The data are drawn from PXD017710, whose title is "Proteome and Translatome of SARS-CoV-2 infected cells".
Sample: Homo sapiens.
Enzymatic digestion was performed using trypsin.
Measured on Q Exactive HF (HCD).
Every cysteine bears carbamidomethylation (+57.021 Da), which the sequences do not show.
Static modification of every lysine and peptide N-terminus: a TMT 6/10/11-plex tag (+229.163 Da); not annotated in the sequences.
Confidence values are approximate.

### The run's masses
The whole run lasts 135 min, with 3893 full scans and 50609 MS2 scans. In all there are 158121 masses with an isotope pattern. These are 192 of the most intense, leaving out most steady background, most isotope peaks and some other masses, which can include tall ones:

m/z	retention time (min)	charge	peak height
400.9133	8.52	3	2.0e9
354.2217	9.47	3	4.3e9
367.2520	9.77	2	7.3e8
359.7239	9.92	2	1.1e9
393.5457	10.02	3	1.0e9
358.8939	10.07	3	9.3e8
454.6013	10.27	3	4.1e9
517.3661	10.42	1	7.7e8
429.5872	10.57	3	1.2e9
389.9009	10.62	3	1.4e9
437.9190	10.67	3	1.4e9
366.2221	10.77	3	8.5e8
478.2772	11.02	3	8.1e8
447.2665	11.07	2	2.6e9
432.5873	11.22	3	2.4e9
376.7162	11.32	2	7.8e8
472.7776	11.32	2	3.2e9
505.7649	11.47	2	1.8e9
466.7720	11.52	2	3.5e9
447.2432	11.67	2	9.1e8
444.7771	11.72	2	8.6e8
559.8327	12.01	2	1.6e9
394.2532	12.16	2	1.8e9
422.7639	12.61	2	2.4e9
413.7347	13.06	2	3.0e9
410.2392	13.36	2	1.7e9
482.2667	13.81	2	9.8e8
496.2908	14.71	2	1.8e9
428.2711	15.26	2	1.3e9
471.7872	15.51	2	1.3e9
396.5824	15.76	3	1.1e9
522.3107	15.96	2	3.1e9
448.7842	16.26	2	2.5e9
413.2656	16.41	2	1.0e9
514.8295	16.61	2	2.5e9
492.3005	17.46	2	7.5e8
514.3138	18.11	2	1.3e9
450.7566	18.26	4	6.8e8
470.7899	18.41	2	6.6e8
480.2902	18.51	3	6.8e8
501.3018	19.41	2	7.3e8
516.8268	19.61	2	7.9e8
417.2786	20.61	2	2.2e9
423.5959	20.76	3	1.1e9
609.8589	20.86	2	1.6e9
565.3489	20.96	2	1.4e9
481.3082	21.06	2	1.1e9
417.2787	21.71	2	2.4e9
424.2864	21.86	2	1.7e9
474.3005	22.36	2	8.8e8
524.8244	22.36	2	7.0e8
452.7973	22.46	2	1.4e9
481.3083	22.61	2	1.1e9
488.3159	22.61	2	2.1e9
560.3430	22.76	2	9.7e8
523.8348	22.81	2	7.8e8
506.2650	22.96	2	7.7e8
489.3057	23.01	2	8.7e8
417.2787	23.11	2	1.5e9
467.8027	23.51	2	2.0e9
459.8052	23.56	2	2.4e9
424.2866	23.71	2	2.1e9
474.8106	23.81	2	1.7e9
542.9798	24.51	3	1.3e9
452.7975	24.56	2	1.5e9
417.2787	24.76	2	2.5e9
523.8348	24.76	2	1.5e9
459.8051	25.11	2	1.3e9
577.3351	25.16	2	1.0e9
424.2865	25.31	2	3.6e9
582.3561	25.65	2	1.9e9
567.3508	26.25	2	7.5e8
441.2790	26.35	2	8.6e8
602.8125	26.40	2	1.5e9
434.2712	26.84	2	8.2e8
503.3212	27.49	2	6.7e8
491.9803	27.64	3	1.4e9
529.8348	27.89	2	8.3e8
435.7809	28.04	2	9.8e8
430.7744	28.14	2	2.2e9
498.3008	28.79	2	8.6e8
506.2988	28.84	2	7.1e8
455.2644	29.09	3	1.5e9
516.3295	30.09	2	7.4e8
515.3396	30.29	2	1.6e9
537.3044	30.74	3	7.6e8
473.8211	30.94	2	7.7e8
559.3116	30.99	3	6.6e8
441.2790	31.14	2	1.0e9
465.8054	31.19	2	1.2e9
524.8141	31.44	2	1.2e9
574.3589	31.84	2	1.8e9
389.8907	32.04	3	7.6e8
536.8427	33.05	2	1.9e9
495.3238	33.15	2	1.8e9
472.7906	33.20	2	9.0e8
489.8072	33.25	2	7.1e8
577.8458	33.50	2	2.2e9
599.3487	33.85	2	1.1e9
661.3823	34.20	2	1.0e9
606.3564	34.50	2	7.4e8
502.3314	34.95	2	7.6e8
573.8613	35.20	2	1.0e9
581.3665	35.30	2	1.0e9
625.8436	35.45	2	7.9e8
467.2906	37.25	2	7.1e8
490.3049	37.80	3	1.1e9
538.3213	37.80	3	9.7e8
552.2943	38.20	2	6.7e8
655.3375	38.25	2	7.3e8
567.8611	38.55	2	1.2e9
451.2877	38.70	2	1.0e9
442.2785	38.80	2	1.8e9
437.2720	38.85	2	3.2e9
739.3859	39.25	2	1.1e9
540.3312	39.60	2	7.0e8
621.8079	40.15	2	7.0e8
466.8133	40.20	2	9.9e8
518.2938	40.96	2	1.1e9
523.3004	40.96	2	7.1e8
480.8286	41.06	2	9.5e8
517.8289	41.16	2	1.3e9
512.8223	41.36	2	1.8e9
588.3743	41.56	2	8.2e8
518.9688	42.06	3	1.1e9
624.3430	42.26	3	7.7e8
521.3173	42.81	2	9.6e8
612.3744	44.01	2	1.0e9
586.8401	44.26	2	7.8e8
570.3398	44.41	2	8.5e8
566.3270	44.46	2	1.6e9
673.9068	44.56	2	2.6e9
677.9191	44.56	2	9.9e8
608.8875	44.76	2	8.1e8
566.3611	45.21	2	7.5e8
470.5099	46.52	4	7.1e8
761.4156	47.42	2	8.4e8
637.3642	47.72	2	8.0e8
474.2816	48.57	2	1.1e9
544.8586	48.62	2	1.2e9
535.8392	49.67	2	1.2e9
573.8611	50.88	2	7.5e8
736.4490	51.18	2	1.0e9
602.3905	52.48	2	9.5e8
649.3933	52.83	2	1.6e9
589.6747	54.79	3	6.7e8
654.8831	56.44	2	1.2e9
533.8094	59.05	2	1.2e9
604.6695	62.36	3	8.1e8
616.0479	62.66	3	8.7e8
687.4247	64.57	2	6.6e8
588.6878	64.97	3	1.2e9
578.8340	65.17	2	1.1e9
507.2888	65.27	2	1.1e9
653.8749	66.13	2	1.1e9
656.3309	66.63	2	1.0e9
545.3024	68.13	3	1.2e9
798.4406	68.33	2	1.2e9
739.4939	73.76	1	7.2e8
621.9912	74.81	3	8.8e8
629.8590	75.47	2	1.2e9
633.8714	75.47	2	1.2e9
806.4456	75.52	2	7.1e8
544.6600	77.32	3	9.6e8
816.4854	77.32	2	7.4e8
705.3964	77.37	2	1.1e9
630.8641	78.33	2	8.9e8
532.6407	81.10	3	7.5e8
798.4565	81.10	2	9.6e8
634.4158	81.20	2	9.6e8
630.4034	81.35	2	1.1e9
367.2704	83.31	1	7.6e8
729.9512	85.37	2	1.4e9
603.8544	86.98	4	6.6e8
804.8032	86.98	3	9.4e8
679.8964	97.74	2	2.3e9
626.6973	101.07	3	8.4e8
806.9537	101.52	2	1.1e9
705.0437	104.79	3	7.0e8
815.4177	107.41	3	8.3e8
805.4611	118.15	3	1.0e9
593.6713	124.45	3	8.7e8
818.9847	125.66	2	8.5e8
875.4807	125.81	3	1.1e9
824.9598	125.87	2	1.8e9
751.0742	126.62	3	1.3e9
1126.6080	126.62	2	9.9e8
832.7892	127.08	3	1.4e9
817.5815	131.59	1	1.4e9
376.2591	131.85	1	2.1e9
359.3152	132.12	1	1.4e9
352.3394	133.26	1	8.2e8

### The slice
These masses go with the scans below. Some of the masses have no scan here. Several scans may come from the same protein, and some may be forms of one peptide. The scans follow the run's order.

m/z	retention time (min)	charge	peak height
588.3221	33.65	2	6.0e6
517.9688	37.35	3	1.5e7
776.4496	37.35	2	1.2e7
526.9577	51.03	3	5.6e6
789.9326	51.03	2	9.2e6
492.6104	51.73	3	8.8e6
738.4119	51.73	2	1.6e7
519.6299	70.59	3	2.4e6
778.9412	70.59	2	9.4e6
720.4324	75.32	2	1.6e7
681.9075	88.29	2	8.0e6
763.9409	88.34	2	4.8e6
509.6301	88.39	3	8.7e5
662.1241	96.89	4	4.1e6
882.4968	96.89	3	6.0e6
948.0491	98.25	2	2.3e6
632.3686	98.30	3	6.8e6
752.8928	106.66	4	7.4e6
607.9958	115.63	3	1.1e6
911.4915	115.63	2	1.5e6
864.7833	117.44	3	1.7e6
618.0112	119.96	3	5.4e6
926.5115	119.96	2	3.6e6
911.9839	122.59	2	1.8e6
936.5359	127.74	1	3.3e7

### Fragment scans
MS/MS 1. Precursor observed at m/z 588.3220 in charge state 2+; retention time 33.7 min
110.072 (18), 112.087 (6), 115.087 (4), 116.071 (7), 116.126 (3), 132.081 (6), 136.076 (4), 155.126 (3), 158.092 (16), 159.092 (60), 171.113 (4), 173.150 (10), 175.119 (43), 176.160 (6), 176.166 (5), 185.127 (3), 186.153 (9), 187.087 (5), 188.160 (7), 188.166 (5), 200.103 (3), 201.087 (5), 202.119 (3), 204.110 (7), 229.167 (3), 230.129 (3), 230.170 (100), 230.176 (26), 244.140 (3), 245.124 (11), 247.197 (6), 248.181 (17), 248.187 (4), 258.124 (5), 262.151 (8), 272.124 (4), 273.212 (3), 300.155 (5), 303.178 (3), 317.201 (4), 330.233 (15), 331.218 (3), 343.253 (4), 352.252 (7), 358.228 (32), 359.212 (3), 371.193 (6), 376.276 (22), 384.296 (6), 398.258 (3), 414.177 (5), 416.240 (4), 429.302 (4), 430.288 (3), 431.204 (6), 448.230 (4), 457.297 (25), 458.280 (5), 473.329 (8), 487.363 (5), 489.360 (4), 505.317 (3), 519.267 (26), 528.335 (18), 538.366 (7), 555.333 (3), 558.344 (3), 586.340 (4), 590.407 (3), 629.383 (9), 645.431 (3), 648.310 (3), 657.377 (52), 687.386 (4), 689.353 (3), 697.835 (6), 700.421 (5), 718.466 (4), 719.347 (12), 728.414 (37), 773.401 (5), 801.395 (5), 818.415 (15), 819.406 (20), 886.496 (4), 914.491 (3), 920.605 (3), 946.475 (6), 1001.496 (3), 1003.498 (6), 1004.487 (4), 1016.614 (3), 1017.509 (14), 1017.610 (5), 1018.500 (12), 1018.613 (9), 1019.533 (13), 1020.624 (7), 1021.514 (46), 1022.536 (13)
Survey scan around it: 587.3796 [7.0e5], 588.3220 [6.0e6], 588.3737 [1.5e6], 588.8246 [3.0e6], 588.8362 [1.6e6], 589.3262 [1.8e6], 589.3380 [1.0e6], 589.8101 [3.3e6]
Peak identities: [(230.170, "intact tag"), (159.092, "Imm-W"), (657.377, "b4"), (175.119, "y1"), (728.414, "b5"), (358.228, "b1"), (519.267, "y4"), (457.297, "b2"), (528.335, "b3"), (158.092, "y1-NH3"), (818.415, "y7"), (330.233, "a1"), (719.347, "y6"), (245.124, "y2-NH3"), (629.383, "a4"), (262.151, "y2"), (112.087, "Imm-R-NH3"), (431.204, "y3-NH3"), (371.193, "int. VAEA"), (700.421, "a5"), (801.395, "y7-NH3"), (300.155, "int. VAE"), (272.124, "int. AEA"), (429.302, "a2"), (448.230, "y3"), (886.496, "a6"), (648.310, "y5"), (914.491, "b6"), (244.140, "y2-H2O")]
Best match: QVAEAWSR, probability 0.99
Source protein: Prolyl 3-hydroxylase OGFOD1 (OGFOD1, Q8N543)

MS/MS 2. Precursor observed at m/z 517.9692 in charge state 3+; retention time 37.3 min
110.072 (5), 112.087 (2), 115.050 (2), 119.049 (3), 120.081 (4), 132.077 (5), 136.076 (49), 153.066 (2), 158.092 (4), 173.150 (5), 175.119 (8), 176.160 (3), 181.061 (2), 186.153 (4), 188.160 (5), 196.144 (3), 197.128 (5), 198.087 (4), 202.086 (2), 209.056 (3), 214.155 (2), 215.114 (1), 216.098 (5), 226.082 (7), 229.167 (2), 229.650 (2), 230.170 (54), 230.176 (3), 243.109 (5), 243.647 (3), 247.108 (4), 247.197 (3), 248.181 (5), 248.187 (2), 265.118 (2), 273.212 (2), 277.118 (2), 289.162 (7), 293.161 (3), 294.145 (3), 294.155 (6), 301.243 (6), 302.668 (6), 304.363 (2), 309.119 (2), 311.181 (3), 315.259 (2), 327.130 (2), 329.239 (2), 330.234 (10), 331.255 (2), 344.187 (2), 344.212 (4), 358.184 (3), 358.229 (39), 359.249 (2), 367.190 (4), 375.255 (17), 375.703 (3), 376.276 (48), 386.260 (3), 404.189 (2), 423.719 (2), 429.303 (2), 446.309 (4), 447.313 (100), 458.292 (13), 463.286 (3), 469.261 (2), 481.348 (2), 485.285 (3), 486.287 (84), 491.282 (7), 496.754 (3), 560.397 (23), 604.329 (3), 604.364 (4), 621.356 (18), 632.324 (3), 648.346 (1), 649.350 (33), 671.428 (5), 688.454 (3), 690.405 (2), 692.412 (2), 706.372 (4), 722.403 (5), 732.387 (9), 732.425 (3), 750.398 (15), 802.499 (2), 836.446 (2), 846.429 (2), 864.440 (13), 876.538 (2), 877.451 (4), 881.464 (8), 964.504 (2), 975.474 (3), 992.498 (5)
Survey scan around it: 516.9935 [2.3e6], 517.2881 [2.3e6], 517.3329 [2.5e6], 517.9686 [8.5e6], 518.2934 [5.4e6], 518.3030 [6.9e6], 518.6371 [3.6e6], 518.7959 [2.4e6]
Peak identities: [(447.313, "y2"), (486.287, "b2"), (230.170, "intact tag"), (136.076, "Imm-Y"), (376.276, "y1"), (358.229, "b1"), (649.350, "b3"), (560.397, "y3"), (621.356, "a3"), (750.398, "b4"), (458.292, "a2"), (864.440, "b5"), (330.234, "a1"), (732.387, "b4-H2O"), (671.428, "y4-NH3"), (216.098, "int. TN"), (992.498, "b6"), (243.109, "int. NQ"), (722.403, "a4"), (198.087, "int. TN-H2O"), (247.108, "int. YT-H2O"), (632.324, "b3-NH3"), (975.474, "b6-NH3"), (688.454, "y4"), (964.504, "a6"), (265.118, "int. YT"), (469.261, "b2-NH3"), (836.446, "a5"), (846.429, "b5-H2O"), (429.303, "y2-H2O"), (359.249, "y1-NH3"), (802.499, "y5"), (215.114, "int. NQ-CO")]
Best match: QQYTNQLAK, probability 0.99
Source protein: Syntaxin-7 (STX7, O15400)

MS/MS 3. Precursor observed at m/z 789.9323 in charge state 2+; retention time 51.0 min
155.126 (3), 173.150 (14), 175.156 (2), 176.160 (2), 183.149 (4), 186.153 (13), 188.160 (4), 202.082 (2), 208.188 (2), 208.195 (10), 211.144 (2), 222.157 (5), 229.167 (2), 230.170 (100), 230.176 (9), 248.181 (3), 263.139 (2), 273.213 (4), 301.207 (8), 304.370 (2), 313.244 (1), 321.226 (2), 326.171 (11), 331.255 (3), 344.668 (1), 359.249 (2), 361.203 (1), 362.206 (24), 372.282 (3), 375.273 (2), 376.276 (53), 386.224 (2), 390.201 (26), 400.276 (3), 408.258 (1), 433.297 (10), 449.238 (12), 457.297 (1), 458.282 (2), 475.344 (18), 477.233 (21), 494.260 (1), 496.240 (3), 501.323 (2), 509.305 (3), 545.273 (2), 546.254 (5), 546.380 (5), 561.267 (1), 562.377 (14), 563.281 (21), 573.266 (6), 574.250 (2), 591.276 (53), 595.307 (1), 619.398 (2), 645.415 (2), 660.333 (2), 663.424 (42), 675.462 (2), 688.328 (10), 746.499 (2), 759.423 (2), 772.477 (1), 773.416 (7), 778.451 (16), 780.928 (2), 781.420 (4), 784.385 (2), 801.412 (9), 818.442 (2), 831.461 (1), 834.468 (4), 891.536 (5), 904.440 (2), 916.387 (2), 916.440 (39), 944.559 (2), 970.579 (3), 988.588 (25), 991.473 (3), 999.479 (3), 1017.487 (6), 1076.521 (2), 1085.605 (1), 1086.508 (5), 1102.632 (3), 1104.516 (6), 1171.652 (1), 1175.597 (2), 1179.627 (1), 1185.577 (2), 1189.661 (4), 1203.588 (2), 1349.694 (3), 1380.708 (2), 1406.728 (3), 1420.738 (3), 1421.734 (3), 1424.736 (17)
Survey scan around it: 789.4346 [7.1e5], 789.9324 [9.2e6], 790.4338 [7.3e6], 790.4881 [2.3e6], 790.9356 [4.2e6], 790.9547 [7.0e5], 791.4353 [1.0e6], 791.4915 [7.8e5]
Peak identities: [(230.170, "intact tag"), (591.276, "b3"), (376.276, "y1"), (663.424, "y4"), (916.440, "b6"), (390.201, "b1"), (988.588, "y7"), (362.206, "a1"), (563.281, "a3"), (477.233, "b2"), (475.344, "y2"), (778.451, "y5"), (562.377, "y3"), (449.238, "a2"), (326.171, "int. PLD"), (688.328, "b4"), (801.412, "b5"), (773.416, "a5"), (1104.516, "b8"), (1017.487, "b7"), (573.266, "b3-H2O"), (1086.508, "b8-H2O"), (891.536, "y6"), (183.149, "int. PL-CO"), (1189.661, "y9"), (781.420, "p-NH3++"), (999.479, "b7-H2O"), (1102.632, "y8"), (970.579, "y7-H2O"), (202.082, "int. SN"), (211.144, "int. PL"), (1203.588, "b9"), (1185.577, "b9-H2O"), (574.250, "b3-NH3"), (359.249, "y1-NH3"), (1076.521, "a8"), (645.415, "y4-H2O"), (784.385, "b5-NH3"), (660.333, "a4"), (1175.597, "a9"), (780.928, "p-H2O++"), (1085.605, "y8-NH3"), (1171.652, "y9-H2O")]
Best match: CSNPLDTSVK, probability 0.99
Source protein: CTP synthase 1 (CTPS1, P17812)

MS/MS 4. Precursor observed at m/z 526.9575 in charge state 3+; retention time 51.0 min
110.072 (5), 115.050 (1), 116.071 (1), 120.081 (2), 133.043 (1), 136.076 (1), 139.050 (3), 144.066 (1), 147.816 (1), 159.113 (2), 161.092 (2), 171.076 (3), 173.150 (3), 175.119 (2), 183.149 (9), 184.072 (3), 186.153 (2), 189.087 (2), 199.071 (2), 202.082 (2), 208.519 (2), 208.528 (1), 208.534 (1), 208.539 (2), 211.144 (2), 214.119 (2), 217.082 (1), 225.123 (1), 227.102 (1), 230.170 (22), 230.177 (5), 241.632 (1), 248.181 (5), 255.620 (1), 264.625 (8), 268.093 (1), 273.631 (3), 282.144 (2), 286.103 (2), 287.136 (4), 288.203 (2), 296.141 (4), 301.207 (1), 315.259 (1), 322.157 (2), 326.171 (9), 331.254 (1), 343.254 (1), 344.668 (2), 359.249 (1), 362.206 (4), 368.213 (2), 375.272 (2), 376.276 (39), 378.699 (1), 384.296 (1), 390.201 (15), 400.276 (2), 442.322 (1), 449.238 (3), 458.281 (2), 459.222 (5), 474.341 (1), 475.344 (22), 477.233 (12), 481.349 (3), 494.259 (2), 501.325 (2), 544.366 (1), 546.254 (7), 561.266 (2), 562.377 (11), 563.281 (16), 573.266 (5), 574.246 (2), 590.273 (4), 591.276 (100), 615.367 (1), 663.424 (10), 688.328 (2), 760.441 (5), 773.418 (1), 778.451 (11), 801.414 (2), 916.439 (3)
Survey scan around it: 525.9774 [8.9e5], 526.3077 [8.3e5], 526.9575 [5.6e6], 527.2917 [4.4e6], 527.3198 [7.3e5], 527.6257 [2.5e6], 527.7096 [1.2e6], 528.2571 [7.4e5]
Same neutral mass as scan 3, at another charge and at about the same time. Shared peaks include that scan's b4, b5, b6, y1, y2, y3, y4 and y5.
Peak identities: [(591.276, "b3"), (376.276, "y1"), (230.170, "intact tag"), (475.344, "y2"), (563.281, "a3"), (390.201, "b1"), (477.233, "b2"), (778.451, "y5"), (562.377, "y3"), (663.424, "y4"), (183.149, "int. PL-CO"), (326.171, "int. PLD"), (573.266, "b3-H2O"), (760.441, "y5-H2O"), (459.222, "b2-H2O"), (362.206, "a1"), (449.238, "a2"), (916.439, "b6"), (171.076, "int. TS-H2O"), (184.072, "int. SN-H2O"), (801.414, "b5"), (211.144, "int. PL"), (199.071, "int. DT-H2O"), (688.328, "b4"), (368.213, "y8+++"), (189.087, "int. TS"), (161.092, "int. TS-CO"), (202.082, "int. SN"), (574.246, "b3-NH3"), (217.082, "int. DT"), (773.418, "a5"), (359.249, "y1-NH3"), (544.366, "y3-H2O"), (133.043, "Imm-C(cam)")]
Best match: CSNPLDTSVK, probability 0.99
Source protein: CTP synthase 1 (CTPS1, P17812)

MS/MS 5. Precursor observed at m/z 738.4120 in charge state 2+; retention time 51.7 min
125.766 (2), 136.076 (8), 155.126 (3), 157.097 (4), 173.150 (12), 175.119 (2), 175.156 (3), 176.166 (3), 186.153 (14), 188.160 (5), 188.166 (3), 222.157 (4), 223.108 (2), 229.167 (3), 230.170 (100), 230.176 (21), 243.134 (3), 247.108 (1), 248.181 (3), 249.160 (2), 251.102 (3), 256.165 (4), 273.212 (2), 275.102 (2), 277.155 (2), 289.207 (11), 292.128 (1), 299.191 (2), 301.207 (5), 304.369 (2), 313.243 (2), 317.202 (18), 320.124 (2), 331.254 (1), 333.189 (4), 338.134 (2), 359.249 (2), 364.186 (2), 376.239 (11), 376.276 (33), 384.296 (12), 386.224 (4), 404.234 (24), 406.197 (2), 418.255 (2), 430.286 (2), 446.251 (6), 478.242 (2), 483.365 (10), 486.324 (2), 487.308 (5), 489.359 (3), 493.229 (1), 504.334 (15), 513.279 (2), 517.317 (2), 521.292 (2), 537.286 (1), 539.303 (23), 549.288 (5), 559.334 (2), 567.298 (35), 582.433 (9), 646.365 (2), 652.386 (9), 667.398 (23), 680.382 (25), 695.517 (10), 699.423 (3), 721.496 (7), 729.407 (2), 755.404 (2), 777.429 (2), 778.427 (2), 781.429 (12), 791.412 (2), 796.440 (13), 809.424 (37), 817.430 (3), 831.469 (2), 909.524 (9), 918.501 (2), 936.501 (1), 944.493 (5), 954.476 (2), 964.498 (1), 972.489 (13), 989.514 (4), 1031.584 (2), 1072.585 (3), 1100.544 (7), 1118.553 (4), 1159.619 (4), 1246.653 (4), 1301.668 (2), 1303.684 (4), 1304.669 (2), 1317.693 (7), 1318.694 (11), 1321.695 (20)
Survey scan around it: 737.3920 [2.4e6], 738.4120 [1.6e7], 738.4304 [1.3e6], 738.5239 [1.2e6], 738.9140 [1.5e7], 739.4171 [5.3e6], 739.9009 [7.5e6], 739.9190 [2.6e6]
Peak identities: [(230.170, "intact tag"), (809.424, "b5"), (567.298, "b3"), (376.276, "y1"), (680.382, "b4"), (404.234, "b2"), (539.303, "a3"), (667.398, "y3"), (317.202, "b1"), (504.334, "y2"), (796.440, "y4"), (972.489, "b6"), (781.429, "a5"), (289.207, "a1"), (376.239, "a2"), (909.524, "y5"), (652.386, "a4"), (136.076, "Imm-Y"), (1100.544, "b7"), (487.308, "y2-NH3"), (944.493, "a6"), (549.288, "b3-H2O"), (1159.619, "y7"), (386.224, "b2-H2O"), (243.134, "int. LE"), (1072.585, "y6"), (251.102, "int. SY"), (778.427, "y4-H2O"), (223.108, "int. SY-CO"), (791.412, "b5-H2O"), (486.324, "y2-H2O"), (729.407, "p-H2O++"), (359.249, "y1-NH3"), (406.197, "int. YLE"), (364.186, "int. SYL"), (277.155, "int. YL"), (249.160, "int. YL-CO"), (954.476, "b6-H2O"), (493.229, "int. SYLE"), (292.128, "int. YQ")]
Best match: SSYLEYQK, probability 0.99
Source protein: Structural maintenance of chromosomes protein 2 (SMC2, O95347)

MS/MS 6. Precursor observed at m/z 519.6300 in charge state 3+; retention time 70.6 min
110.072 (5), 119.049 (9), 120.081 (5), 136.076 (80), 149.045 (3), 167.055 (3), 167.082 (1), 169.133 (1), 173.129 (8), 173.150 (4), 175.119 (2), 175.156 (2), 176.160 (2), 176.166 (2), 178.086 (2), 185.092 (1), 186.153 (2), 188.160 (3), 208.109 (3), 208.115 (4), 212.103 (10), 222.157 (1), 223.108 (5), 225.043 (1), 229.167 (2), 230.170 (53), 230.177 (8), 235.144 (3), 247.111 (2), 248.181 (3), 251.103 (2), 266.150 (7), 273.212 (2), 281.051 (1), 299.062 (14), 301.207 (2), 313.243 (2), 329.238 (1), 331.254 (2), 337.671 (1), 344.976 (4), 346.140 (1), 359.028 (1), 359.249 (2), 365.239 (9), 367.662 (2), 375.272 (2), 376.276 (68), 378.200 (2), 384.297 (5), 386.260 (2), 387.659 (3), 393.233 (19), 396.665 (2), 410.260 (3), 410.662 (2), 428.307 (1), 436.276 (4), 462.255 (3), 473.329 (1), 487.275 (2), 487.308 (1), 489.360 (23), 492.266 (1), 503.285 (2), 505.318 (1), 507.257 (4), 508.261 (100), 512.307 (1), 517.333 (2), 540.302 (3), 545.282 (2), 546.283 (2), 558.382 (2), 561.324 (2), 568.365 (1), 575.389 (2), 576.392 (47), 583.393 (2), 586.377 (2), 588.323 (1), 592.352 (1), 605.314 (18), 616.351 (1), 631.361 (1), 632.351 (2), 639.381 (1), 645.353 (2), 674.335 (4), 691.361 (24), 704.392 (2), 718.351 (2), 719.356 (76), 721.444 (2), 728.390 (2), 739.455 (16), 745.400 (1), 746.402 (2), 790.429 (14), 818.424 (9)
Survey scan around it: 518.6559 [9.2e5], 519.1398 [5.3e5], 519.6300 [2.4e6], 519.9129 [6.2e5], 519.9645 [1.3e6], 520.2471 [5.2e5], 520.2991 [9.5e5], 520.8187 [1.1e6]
Peak identities: [(508.261, "b2"), (136.076, "Imm-Y"), (719.356, "b4"), (376.276, "y1"), (230.170, "intact tag"), (576.392, "y3"), (691.361, "a4"), (489.360, "y2"), (393.233, "b1"), (605.314, "b3"), (739.455, "y4"), (790.429, "a5"), (212.103, "int. PN"), (365.239, "a1"), (818.424, "b5"), (223.108, "int. YS-CO"), (251.103, "int. YS"), (721.444, "y4-H2O"), (558.382, "y3-H2O"), (359.249, "y1-NH3")]
Best match: YDPNVYSIK, probability 0.99
Source protein: Integrin alpha-V (ITGAV, P06756)

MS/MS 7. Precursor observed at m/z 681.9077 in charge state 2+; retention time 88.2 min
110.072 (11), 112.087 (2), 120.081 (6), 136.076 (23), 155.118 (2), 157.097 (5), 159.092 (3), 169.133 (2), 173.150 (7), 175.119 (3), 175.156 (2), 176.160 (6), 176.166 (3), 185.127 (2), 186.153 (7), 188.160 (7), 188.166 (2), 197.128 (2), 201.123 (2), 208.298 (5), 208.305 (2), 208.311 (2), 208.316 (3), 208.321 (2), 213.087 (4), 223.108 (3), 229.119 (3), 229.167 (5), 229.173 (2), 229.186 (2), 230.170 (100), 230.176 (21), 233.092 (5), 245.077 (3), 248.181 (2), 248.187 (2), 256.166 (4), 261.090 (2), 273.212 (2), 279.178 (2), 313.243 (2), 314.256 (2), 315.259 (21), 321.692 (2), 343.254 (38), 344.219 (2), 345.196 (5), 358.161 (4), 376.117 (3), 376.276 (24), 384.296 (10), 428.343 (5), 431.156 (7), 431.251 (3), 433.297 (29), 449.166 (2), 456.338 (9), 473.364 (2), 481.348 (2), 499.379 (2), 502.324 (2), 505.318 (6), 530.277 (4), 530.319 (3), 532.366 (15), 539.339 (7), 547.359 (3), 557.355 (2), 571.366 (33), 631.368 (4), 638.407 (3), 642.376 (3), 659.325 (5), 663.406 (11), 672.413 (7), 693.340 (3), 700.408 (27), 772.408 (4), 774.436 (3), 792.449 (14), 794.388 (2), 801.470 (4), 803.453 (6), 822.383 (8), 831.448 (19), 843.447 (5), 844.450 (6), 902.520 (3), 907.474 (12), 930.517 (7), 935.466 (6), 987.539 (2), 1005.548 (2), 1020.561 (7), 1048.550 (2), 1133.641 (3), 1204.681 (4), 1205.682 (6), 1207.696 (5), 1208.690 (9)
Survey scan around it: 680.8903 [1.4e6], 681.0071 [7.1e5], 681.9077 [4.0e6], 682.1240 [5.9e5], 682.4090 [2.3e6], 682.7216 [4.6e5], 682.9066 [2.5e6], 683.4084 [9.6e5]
Peak identities: [(230.170, "intact tag"), (343.254, "b1"), (571.366, "b3"), (433.297, "y2"), (700.408, "b4"), (376.276, "y1"), (315.259, "a1"), (831.448, "b5"), (532.366, "y3"), (792.449, "y5"), (907.474, "y6"), (663.406, "y4"), (456.338, "b2"), (1020.561, "y7"), (930.517, "b6"), (672.413, "a4"), (803.453, "a5"), (428.343, "a2"), (358.161, "int. IDE"), (902.520, "a6"), (774.436, "y5-H2O"), (376.117, "int. DEM"), (987.539, "b7")]
Best match: LIDEMVGK, probability 0.99
Source protein: Protein XRP2 (RP2, O75695)

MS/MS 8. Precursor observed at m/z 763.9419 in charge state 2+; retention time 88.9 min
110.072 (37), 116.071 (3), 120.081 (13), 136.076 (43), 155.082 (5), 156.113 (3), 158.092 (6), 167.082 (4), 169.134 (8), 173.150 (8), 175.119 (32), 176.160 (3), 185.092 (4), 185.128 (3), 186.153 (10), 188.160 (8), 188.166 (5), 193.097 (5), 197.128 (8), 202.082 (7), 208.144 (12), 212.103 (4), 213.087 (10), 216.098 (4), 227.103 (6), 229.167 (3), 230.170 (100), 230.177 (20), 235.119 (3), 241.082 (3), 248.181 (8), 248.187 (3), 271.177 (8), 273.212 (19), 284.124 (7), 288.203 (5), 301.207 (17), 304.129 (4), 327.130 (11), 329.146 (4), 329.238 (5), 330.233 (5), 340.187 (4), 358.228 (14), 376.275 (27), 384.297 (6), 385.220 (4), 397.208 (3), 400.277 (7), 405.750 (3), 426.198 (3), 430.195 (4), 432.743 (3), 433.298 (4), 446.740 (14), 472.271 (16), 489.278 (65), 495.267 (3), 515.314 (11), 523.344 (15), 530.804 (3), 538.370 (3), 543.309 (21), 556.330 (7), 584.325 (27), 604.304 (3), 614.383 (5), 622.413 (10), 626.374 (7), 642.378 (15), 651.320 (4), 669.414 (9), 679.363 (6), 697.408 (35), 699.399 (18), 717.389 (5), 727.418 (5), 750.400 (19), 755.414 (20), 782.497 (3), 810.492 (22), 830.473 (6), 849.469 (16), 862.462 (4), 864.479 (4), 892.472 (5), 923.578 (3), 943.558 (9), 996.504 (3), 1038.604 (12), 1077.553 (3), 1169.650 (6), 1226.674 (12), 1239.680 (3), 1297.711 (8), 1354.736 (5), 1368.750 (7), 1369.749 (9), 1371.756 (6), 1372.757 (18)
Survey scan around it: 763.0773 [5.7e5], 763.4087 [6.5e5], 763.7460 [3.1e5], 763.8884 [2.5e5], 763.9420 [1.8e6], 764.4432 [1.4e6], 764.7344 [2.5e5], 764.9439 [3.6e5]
Peak identities: [(230.170, "intact tag"), (489.278, "y4"), (697.408, "b5"), (175.119, "y1"), (584.325, "b4"), (810.492, "b6"), (273.212, "a1"), (301.207, "b1"), (358.228, "b2"), (1038.604, "b8"), (1226.674, "y11"), (943.558, "y8"), (669.414, "a5"), (271.177, "y2-NH3"), (284.124, "int. GPE"), (556.330, "a4"), (158.092, "y1-NH3"), (1169.650, "y10"), (830.473, "y7"), (330.233, "a2"), (717.389, "y6"), (288.203, "y2"), (340.187, "int. PEL"), (385.220, "y3-NH3"), (430.195, "int. LDSN"), (923.578, "b7"), (397.208, "int. GPEL"), (1239.680, "b10"), (782.497, "a6"), (604.304, "y5")]
Best match: AGPELLLDSNIR, probability 0.99
Source protein: ER membrane protein complex subunit 3 (EMC3, Q9P0I2)

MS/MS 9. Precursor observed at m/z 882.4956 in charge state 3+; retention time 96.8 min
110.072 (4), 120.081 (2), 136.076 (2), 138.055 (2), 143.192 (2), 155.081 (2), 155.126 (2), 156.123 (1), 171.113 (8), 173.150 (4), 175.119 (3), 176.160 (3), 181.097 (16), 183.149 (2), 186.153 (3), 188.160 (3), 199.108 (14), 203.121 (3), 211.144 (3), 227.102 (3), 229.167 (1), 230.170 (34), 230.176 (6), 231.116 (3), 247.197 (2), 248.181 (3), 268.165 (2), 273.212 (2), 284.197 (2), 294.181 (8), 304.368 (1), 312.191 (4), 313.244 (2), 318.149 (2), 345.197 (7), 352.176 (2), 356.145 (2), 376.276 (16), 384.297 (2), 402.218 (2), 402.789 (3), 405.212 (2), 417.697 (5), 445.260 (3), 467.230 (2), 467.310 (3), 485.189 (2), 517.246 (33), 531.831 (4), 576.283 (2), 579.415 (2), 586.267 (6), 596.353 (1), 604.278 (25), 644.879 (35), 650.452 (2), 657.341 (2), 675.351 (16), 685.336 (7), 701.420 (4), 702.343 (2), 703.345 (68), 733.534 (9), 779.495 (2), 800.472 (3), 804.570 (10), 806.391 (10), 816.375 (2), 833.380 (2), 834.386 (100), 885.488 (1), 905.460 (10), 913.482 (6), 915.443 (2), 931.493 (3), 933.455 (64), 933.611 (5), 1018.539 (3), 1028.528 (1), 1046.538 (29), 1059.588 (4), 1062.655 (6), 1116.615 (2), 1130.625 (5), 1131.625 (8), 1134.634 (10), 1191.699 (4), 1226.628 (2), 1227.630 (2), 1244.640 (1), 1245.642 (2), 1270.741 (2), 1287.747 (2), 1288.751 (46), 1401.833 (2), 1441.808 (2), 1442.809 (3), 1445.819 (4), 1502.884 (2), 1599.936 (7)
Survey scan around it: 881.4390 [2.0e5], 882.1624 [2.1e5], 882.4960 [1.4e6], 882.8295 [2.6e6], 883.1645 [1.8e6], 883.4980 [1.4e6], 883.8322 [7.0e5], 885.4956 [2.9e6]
Peak identities: [(834.386, "b6"), (703.345, "b5"), (933.455, "b7"), (1288.751, "y7"), (644.879, "y7++"), (230.170, "intact tag"), (517.246, "b3"), (1046.538, "b8"), (604.278, "b4"), (181.097, "int. PT-H2O"), (675.351, "a5"), (376.276, "y1"), (199.108, "int. PT"), (806.391, "a6"), (905.460, "a7"), (804.570, "y3"), (733.534, "y2"), (294.181, "int. LPT-H2O"), (171.113, "int. PT-CO"), (685.336, "b5-H2O"), (1599.936, "y10"), (345.197, "b1"), (913.482, "int. PEEEAK"), (586.267, "b4-H2O"), (1062.655, "y5"), (933.611, "y4"), (312.191, "int. LPT"), (531.831, "y5++"), (1191.699, "y6"), (701.420, "y8++"), (231.116, "int. VM"), (402.789, "y3++"), (203.121, "int. VM-CO"), (800.472, "y10++"), (211.144, "int. LP"), (467.310, "y4++"), (1018.539, "a8"), (227.102, "int. PE"), (402.218, "b2"), (485.189, "int. PEEE"), (1227.630, "b10-H2O M+1"), (576.283, "a4"), (356.145, "int. PEE"), (318.149, "int. SVM"), (915.443, "b7-H2O"), (1401.833, "y8"), (816.375, "b6-H2O"), (1502.884, "y9"), (1270.741, "y7-H2O"), (1245.642, "b10 M+1"), (1226.628, "b10-H2O"), (183.149, "int. LP-CO"), (596.353, "y6++"), (1244.640, "b10"), (1028.528, "b8-H2O")]
Best match: DGDSVMVLPTIPEEEAKK, probability 0.99
Source protein: Peroxiredoxin-6 (PRDX6, P30041)

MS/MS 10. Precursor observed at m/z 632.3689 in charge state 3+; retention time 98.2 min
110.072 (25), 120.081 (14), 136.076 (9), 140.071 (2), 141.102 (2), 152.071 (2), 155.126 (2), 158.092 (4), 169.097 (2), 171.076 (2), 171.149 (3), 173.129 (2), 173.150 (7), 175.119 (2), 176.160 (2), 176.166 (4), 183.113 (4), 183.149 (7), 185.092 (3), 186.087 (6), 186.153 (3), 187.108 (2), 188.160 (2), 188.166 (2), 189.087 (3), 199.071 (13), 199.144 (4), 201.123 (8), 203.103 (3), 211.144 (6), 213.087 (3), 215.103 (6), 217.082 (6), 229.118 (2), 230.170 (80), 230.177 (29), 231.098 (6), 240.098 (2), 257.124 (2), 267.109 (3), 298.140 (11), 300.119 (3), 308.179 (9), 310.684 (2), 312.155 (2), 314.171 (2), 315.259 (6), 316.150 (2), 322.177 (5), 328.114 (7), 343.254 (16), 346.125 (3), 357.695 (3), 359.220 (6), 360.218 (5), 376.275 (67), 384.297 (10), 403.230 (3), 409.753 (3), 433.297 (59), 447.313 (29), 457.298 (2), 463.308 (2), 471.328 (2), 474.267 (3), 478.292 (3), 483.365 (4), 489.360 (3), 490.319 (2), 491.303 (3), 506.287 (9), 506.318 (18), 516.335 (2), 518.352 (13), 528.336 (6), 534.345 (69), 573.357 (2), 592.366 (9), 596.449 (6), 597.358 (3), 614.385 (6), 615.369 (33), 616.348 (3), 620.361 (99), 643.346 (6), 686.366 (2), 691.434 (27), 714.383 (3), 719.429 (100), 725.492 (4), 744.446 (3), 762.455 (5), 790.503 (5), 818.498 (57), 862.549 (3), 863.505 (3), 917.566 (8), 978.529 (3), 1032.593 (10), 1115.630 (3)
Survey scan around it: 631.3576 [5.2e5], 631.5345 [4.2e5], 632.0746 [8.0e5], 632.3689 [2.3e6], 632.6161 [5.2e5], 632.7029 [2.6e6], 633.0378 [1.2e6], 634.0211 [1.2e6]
Peak identities: [(719.429, "b4"), (620.361, "b3"), (230.170, "intact tag"), (534.345, "y3"), (376.275, "y1"), (433.297, "y2"), (818.498, "b5"), (691.434, "a4"), (506.318, "b2"), (343.254, "b1"), (199.071, "int. DT-H2O"), (298.140, "int. VDT-H2O"), (1032.593, "b7"), (136.076, "Imm-Y"), (592.366, "a3"), (201.123, "int. VT"), (917.566, "b6"), (328.114, "int. DTE-H2O"), (217.082, "int. DT"), (231.098, "int. TE"), (315.259, "a1"), (215.103, "int. VD"), (790.503, "a5"), (762.455, "y5"), (199.144, "int. VV"), (183.113, "int. VT-H2O"), (213.087, "int. TE-H2O"), (189.087, "int. DT-CO"), (171.149, "int. VV-CO"), (1115.630, "b8-H2O"), (203.103, "int. TE-CO"), (863.505, "y6"), (978.529, "y7"), (346.125, "int. DTE"), (744.446, "y5-H2O"), (316.150, "int. VDT"), (173.129, "int. VT-CO"), (516.335, "y3-H2O"), (229.118, "int. EV"), (187.108, "int. VD-CO"), (314.171, "int. VVD")]
Best match: LYNVVVDTEVTGK, probability 0.99
Source protein: Structural maintenance of chromosomes protein 2 (SMC2, O95347)

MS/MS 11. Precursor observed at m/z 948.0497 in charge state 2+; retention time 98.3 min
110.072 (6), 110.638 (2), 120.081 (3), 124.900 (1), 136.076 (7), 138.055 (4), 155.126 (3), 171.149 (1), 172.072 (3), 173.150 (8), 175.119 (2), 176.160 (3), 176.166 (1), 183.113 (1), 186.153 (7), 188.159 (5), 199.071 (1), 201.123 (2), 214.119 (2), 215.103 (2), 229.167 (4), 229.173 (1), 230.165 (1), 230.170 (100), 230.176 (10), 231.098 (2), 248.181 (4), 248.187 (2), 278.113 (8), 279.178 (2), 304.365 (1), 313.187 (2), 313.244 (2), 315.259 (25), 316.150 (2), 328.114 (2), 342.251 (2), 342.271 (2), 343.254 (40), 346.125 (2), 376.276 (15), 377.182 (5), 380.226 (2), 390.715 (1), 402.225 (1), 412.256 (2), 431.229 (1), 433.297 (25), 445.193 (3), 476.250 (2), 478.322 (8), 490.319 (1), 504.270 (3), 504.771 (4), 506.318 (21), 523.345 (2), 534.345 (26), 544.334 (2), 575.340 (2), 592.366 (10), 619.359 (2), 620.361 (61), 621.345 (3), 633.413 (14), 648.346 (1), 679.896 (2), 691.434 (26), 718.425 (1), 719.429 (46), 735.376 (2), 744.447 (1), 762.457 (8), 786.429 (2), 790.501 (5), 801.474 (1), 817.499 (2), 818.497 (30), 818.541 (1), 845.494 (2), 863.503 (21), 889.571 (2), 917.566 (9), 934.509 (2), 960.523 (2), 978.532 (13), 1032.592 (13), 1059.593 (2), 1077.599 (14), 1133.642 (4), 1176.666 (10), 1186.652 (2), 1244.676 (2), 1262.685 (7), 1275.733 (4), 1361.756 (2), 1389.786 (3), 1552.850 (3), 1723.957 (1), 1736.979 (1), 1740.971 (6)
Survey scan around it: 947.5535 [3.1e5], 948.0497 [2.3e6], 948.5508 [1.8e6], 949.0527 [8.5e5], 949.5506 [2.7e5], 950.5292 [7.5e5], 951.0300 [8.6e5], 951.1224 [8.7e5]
The same neutral mass as scan 10, in a different charge state and at about the same time. Shared peaks include that scan's b6, b7, y1, y2, y3, y5, y6 and y7.
Peak identities: [(230.170, "intact tag"), (620.361, "b3"), (719.429, "b4"), (343.254, "b1"), (818.497, "b5"), (691.434, "a4"), (534.345, "y3"), (315.259, "a1"), (433.297, "y2"), (506.318, "b2"), (863.503, "y6"), (376.276, "y1"), (633.413, "y4"), (1077.599, "y8"), (978.532, "y7"), (1032.592, "b7"), (1176.666, "y9"), (592.366, "a3"), (917.566, "b6"), (762.457, "y5"), (478.322, "a2"), (278.113, "int. YN"), (136.076, "Imm-Y"), (1262.685, "b9"), (790.501, "a5"), (377.182, "int. YNV"), (1133.642, "b8"), (1275.733, "y10"), (1389.786, "y11"), (445.193, "int. VDTE"), (1552.850, "y12"), (1244.676, "b9-H2O"), (476.250, "int. YNVV"), (960.523, "y7-H2O"), (1361.756, "b10"), (316.150, "int. VDT"), (328.114, "int. DTE-H2O"), (845.494, "y6-H2O"), (214.119, "int. NV"), (889.571, "a6"), (346.125, "int. DTE"), (215.103, "int. VD"), (412.256, "int. NVVV"), (313.187, "int. NVV"), (231.098, "int. TE"), (201.123, "int. VT"), (1059.593, "y8-H2O"), (801.474, "b5-NH3"), (183.113, "int. VT-H2O"), (744.447, "y5-H2O")]
Best match: LYNVVVDTEVTGK, probability 0.99
Source protein: Structural maintenance of chromosomes protein 2 (SMC2, O95347)

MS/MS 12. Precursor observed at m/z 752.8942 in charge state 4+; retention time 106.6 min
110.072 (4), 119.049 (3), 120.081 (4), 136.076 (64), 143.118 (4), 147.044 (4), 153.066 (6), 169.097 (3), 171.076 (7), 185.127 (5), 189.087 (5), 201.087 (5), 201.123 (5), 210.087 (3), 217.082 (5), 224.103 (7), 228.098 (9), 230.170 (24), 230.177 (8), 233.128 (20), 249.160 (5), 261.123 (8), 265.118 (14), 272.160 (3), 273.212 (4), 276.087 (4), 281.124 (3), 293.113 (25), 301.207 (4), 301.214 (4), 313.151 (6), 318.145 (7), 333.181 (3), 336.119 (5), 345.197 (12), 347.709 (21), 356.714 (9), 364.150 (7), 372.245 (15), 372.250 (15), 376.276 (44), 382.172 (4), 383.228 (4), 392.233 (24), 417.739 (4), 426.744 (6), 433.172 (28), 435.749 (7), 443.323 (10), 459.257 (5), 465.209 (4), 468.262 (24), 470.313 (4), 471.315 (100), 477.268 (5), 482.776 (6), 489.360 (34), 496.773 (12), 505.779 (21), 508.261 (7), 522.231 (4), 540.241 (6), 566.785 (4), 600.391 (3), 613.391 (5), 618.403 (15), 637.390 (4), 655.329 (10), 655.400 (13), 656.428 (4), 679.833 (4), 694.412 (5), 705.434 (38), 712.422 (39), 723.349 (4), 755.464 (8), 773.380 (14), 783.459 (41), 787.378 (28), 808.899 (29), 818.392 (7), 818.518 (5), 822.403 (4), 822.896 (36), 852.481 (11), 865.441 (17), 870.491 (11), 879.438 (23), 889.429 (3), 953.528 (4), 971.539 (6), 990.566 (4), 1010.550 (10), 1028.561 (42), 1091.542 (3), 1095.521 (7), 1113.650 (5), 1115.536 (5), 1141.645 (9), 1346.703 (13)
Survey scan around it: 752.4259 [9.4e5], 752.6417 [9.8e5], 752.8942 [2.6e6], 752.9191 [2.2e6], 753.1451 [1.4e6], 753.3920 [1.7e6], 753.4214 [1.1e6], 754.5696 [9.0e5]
Peak identities: [(136.076, "Imm-Y"), (376.276, "y1"), (705.434, "y4"), (822.896, "b12++"), (489.360, "y2"), (787.378, "b11++"), (433.172, "int. PYGD"), (230.170, "intact tag"), (879.438, "b13++"), (618.403, "y3"), (345.197, "b1"), (655.329, "b3"), (318.145, "int. PYG"), (1095.521, "b17++"), (508.261, "b2"), (818.392, "b4"), (1115.536, "b7-NH3"), (336.119, "int. YGD"), (818.518, "y5"), (990.566, "y7"), (723.349, "b10++"), (679.833, "b9++"), (120.081, "Imm-F"), (566.785, "b7++"), (889.429, "b5"), (600.391, "y3-H2O")]
Best match: DYFYASRPESQALPYGDISELK as its M+1 isotope, probability 0.99
Source protein: N-acetylgalactosaminyltransferase 7 (GALNT7, Q86SF2)

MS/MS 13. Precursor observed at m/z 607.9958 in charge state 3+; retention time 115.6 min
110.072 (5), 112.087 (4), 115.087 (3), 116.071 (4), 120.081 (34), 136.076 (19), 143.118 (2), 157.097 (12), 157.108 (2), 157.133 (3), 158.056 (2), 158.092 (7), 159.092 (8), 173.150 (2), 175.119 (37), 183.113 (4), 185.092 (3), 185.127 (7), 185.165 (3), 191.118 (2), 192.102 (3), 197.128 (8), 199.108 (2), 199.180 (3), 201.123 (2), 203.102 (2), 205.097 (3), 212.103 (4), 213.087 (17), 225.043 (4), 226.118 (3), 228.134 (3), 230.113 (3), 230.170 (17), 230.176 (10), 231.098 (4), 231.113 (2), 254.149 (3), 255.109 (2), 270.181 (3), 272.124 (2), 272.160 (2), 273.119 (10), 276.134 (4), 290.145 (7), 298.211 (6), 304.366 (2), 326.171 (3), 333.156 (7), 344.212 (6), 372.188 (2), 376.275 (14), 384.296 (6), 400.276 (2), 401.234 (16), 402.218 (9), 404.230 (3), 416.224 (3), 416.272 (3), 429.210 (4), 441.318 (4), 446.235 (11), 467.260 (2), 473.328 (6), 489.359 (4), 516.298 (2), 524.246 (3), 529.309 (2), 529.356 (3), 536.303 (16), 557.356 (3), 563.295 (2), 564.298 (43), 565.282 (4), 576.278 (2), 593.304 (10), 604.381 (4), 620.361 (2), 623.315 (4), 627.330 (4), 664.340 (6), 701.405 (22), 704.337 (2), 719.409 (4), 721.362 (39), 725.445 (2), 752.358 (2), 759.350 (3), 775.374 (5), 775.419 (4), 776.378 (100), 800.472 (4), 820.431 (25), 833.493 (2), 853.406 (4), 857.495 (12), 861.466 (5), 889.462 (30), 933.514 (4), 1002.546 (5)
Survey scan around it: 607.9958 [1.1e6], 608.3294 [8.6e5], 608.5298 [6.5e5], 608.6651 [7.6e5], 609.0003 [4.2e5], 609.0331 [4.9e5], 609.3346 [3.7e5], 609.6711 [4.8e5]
Peak identities: [(776.378, "b5"), (564.298, "b3"), (721.362, "y7"), (175.119, "y1"), (120.081, "Imm-F"), (889.462, "b6"), (820.431, "y8"), (136.076, "Imm-Y"), (213.087, "int. PD"), (230.170, "intact tag"), (401.234, "b2"), (536.303, "a3"), (157.097, "int. VG"), (446.235, "y4"), (273.119, "y2-NH3"), (593.304, "y5"), (158.092, "y1-NH3"), (290.145, "y2"), (333.156, "int. GAFG"), (664.340, "y6"), (344.212, "b1"), (861.466, "a6"), (1002.546, "b7"), (429.210, "y4-NH3"), (112.087, "Imm-R-NH3"), (933.514, "y9"), (276.134, "int. GAF"), (205.097, "int. FG"), (185.092, "int. PD-CO"), (270.181, "int. IVG"), (228.134, "int. VGA"), (759.350, "b5-NH3"), (326.171, "int. PDL"), (576.278, "y5-NH3"), (467.260, "y9++"), (372.188, "y3-NH3"), (157.108, "y1-H2O"), (704.337, "y7-NH3"), (272.124, "int. GVD")]
Best match: NGYPDLIVGAFGVDR, probability 0.99
Source protein: Integrin alpha-V (ITGAV, P06756)

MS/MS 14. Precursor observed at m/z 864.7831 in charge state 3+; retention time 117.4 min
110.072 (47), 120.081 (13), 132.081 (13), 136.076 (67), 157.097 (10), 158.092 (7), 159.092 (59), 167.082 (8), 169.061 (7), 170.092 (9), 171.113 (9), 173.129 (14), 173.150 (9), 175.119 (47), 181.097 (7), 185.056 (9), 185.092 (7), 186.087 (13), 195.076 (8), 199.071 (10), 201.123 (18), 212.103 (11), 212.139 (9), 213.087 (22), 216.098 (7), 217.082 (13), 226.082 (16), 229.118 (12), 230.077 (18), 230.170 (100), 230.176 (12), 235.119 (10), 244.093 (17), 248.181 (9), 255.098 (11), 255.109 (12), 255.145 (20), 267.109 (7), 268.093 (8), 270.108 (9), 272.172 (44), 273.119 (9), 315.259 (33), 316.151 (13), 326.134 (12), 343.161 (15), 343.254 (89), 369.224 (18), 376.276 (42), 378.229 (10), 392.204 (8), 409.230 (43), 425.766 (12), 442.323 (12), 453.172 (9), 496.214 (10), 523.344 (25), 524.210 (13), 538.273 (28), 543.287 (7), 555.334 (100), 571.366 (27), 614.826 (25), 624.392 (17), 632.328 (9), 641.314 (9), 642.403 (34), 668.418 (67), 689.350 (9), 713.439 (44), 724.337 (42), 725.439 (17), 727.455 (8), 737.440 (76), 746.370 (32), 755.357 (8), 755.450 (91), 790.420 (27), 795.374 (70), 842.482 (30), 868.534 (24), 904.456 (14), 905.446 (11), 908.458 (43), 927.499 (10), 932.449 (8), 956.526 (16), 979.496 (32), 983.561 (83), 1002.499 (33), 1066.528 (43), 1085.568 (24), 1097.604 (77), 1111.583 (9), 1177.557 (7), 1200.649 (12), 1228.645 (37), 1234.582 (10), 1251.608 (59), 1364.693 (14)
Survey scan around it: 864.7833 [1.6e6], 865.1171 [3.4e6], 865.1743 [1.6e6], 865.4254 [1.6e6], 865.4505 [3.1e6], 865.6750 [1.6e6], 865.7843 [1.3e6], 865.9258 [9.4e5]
Peak identities: [(230.170, "intact tag"), (555.334, "b3"), (755.450, "b5"), (343.254, "b1"), (983.561, "b7"), (1097.604, "b8"), (737.440, "b5-H2O"), (795.374, "y7"), (668.418, "b4"), (1251.608, "y12"), (110.072, "Imm-H"), (175.119, "y1"), (272.172, "y2"), (409.230, "y3"), (908.458, "y8"), (1066.528, "y10"), (724.337, "y6"), (1228.645, "b9"), (315.259, "a1"), (979.496, "y9"), (538.273, "y4"), (868.534, "b6"), (213.087, "int. PD"), (255.145, "y2-NH3"), (201.123, "int. LS"), (230.077, "int. DN"), (343.161, "int. LDN"), (173.129, "int. LS-CO"), (1364.693, "y13"), (186.087, "int. GQ"), (316.151, "int. DLS"), (255.109, "int. GQS-H2O"), (229.118, "int. DL"), (1200.649, "a9"), (1234.582, "y12-NH3"), (235.119, "int. HP"), (641.314, "int. PDLSLD"), (171.113, "int. IG"), (273.119, "int. GQS"), (453.172, "int. GEEH"), (727.455, "a5"), (392.204, "y3-NH3"), (158.092, "y1-NH3"), (1177.557, "y11-NH3"), (185.092, "int. PD-CO"), (216.098, "int. QS"), (267.109, "int. EH")]
Best match: LPDLSLDNMIGQSAIAGEEHPR, probability 0.99
Source protein: WD repeat-containing protein 11 (WDR11, Q9BZH6)

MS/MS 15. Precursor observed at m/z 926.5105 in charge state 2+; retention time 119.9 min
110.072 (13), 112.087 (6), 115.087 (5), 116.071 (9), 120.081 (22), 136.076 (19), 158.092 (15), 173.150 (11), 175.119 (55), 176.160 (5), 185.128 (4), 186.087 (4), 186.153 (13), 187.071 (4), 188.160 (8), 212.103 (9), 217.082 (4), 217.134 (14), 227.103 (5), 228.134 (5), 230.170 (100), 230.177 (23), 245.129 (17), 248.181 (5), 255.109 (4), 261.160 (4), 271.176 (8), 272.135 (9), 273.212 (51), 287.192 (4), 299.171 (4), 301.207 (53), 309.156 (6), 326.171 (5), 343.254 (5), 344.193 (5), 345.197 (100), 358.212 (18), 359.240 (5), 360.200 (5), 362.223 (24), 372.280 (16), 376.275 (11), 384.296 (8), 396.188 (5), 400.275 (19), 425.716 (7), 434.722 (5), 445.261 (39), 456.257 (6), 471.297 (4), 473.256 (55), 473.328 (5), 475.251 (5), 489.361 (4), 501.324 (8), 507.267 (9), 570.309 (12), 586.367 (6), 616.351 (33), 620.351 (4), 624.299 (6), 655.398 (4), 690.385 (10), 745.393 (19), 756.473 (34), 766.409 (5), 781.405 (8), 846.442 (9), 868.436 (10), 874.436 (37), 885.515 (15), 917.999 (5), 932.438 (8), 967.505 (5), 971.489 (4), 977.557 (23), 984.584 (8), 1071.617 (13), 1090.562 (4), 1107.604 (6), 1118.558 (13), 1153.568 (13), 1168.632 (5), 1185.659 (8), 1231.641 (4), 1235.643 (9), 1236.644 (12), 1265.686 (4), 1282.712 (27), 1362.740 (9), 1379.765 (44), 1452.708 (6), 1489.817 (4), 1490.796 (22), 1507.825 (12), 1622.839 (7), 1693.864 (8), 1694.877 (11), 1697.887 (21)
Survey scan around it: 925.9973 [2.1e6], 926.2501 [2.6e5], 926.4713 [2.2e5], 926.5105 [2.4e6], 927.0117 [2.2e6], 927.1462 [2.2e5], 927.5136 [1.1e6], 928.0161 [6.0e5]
Peak identities: [(345.197, "b1"), (230.170, "intact tag"), (473.256, "b2"), (175.119, "y1"), (1379.765, "y13"), (445.261, "a2"), (756.473, "y7"), (1282.712, "y12"), (1490.796, "y14-NH3"), (885.515, "y8"), (158.092, "y1-NH3"), (1153.568, "b9"), (1071.617, "y10"), (1507.825, "y14"), (570.309, "b3"), (690.385, "y13++"), (868.436, "b6"), (1362.740, "y13-NH3"), (781.405, "b5"), (271.176, "y2-NH3"), (1185.659, "y11"), (984.584, "y9"), (112.087, "Imm-R-NH3"), (624.299, "int. PPNSVE"), (456.257, "y4-NH3"), (309.156, "int. PPN"), (586.367, "y5"), (396.188, "int. PPNS"), (1168.632, "y11-NH3"), (917.999, "p-NH3++"), (967.505, "b7"), (359.240, "y3"), (299.171, "int. LNA"), (1489.817, "y14-H2O"), (1265.686, "y12-NH3")]
Best match: DQPPNSVEGLLNALR, probability 0.99
Source protein: CYFIP-related Rac1 interactor B (CYRIB, Q9NUQ9)

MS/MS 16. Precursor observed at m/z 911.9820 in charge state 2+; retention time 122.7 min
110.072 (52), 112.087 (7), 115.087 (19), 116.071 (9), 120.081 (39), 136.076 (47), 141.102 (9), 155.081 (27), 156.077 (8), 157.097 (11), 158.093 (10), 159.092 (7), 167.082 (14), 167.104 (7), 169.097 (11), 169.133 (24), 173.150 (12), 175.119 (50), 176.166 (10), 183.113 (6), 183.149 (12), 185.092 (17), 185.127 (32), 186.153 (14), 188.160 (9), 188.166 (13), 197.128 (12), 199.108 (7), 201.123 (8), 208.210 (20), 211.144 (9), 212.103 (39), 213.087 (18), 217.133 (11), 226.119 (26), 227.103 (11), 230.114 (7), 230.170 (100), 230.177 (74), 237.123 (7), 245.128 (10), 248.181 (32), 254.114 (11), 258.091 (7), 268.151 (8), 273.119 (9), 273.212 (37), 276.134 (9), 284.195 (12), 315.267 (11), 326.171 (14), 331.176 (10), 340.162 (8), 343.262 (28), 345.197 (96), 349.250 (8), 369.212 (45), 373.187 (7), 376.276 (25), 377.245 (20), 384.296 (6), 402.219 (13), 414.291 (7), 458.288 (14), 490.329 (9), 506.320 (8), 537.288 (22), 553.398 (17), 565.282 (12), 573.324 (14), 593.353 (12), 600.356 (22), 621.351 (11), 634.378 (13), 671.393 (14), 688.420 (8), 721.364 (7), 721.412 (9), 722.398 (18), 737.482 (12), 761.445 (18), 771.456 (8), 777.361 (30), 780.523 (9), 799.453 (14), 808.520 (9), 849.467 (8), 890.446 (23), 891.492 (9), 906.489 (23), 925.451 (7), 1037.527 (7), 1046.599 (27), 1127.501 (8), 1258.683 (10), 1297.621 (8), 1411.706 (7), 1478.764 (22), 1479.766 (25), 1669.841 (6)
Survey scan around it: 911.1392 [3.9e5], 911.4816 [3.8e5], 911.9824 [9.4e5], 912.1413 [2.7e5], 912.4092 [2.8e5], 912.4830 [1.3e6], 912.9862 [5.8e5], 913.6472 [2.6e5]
Against scan 13, the neutral mass is about 0.98 Da heavier. Shared peaks include scan 13's y1 and y7. Moved by the same mass: that scan's b1 to 345.197, b2 to 402.219, b3 to 565.282, b5 to 777.361, b6 to 890.446.
Peak identities: [(230.170, "intact tag"), (345.197, "b1"), (175.119, "y1"), (136.076, "Imm-Y"), (120.081, "Imm-F"), (777.361, "b5"), (1046.599, "y10"), (1479.766, "y14 M+1"), (890.446, "b6"), (1478.764, "y14"), (537.288, "a3"), (326.171, "int. PDL"), (402.219, "b2"), (565.282, "b3"), (1258.683, "y12"), (158.093, "y1-NH3"), (273.119, "y2-NH3"), (276.134, "int. GAF"), (721.364, "y7"), (112.087, "Imm-R-NH3")]
Best match: N(+0.98)GYPDLIVGAFGVDR, probability 0.99
Source protein: Integrin alpha-V (ITGAV, P06756)

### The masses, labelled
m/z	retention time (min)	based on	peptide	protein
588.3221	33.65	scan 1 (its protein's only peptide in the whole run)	QVAEAWSR	OGFOD1 (rests on one peptide)
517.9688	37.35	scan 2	QQYTNQLAK	STX7
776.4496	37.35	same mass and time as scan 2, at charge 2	QQYTNQLAK	STX7
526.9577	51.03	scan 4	CSNPLDTSVK	CTPS1
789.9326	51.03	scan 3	CSNPLDTSVK	CTPS1
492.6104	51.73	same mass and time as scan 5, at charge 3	SSYLEYQK	SMC2
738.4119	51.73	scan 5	SSYLEYQK	SMC2
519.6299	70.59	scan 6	YDPNVYSIK	ITGAV
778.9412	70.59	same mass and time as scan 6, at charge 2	YDPNVYSIK	ITGAV
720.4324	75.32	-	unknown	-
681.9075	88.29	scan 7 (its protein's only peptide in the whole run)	LIDEMVGK	RP2 (rests on one peptide)
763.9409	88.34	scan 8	AGPELLLDSNIR	EMC3
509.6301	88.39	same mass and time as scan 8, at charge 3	AGPELLLDSNIR	EMC3
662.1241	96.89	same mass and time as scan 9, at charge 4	DGDSVMVLPTIPEEEAKK	PRDX6
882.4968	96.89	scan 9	DGDSVMVLPTIPEEEAKK	PRDX6
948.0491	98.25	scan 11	LYNVVVDTEVTGK	SMC2
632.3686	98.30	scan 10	LYNVVVDTEVTGK	SMC2
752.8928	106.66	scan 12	DYFYASRPESQALPYGDISELK as its M+1 isotope	GALNT7
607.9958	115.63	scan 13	NGYPDLIVGAFGVDR	ITGAV
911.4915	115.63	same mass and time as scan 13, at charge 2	NGYPDLIVGAFGVDR	ITGAV
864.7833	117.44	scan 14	LPDLSLDNMIGQSAIAGEEHPR	WDR11
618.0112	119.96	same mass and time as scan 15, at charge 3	DQPPNSVEGLLNALR	CYRIB
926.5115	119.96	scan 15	DQPPNSVEGLLNALR	CYRIB
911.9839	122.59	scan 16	N(+0.98)GYPDLIVGAFGVDR	ITGAV
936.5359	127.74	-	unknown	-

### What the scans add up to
- Scans 5, 10 and 11: 2 peptides of Structural maintenance of chromosomes protein 2 (SMC2, O95347). These scans cover residues 215-222 and 549-561 of its 1197 residues.
- Scans 6, 13 and 16: 2 peptides of Integrin alpha-V (ITGAV, P06756). These scans cover residues 225-233 and 447-461 of its 1048 residues.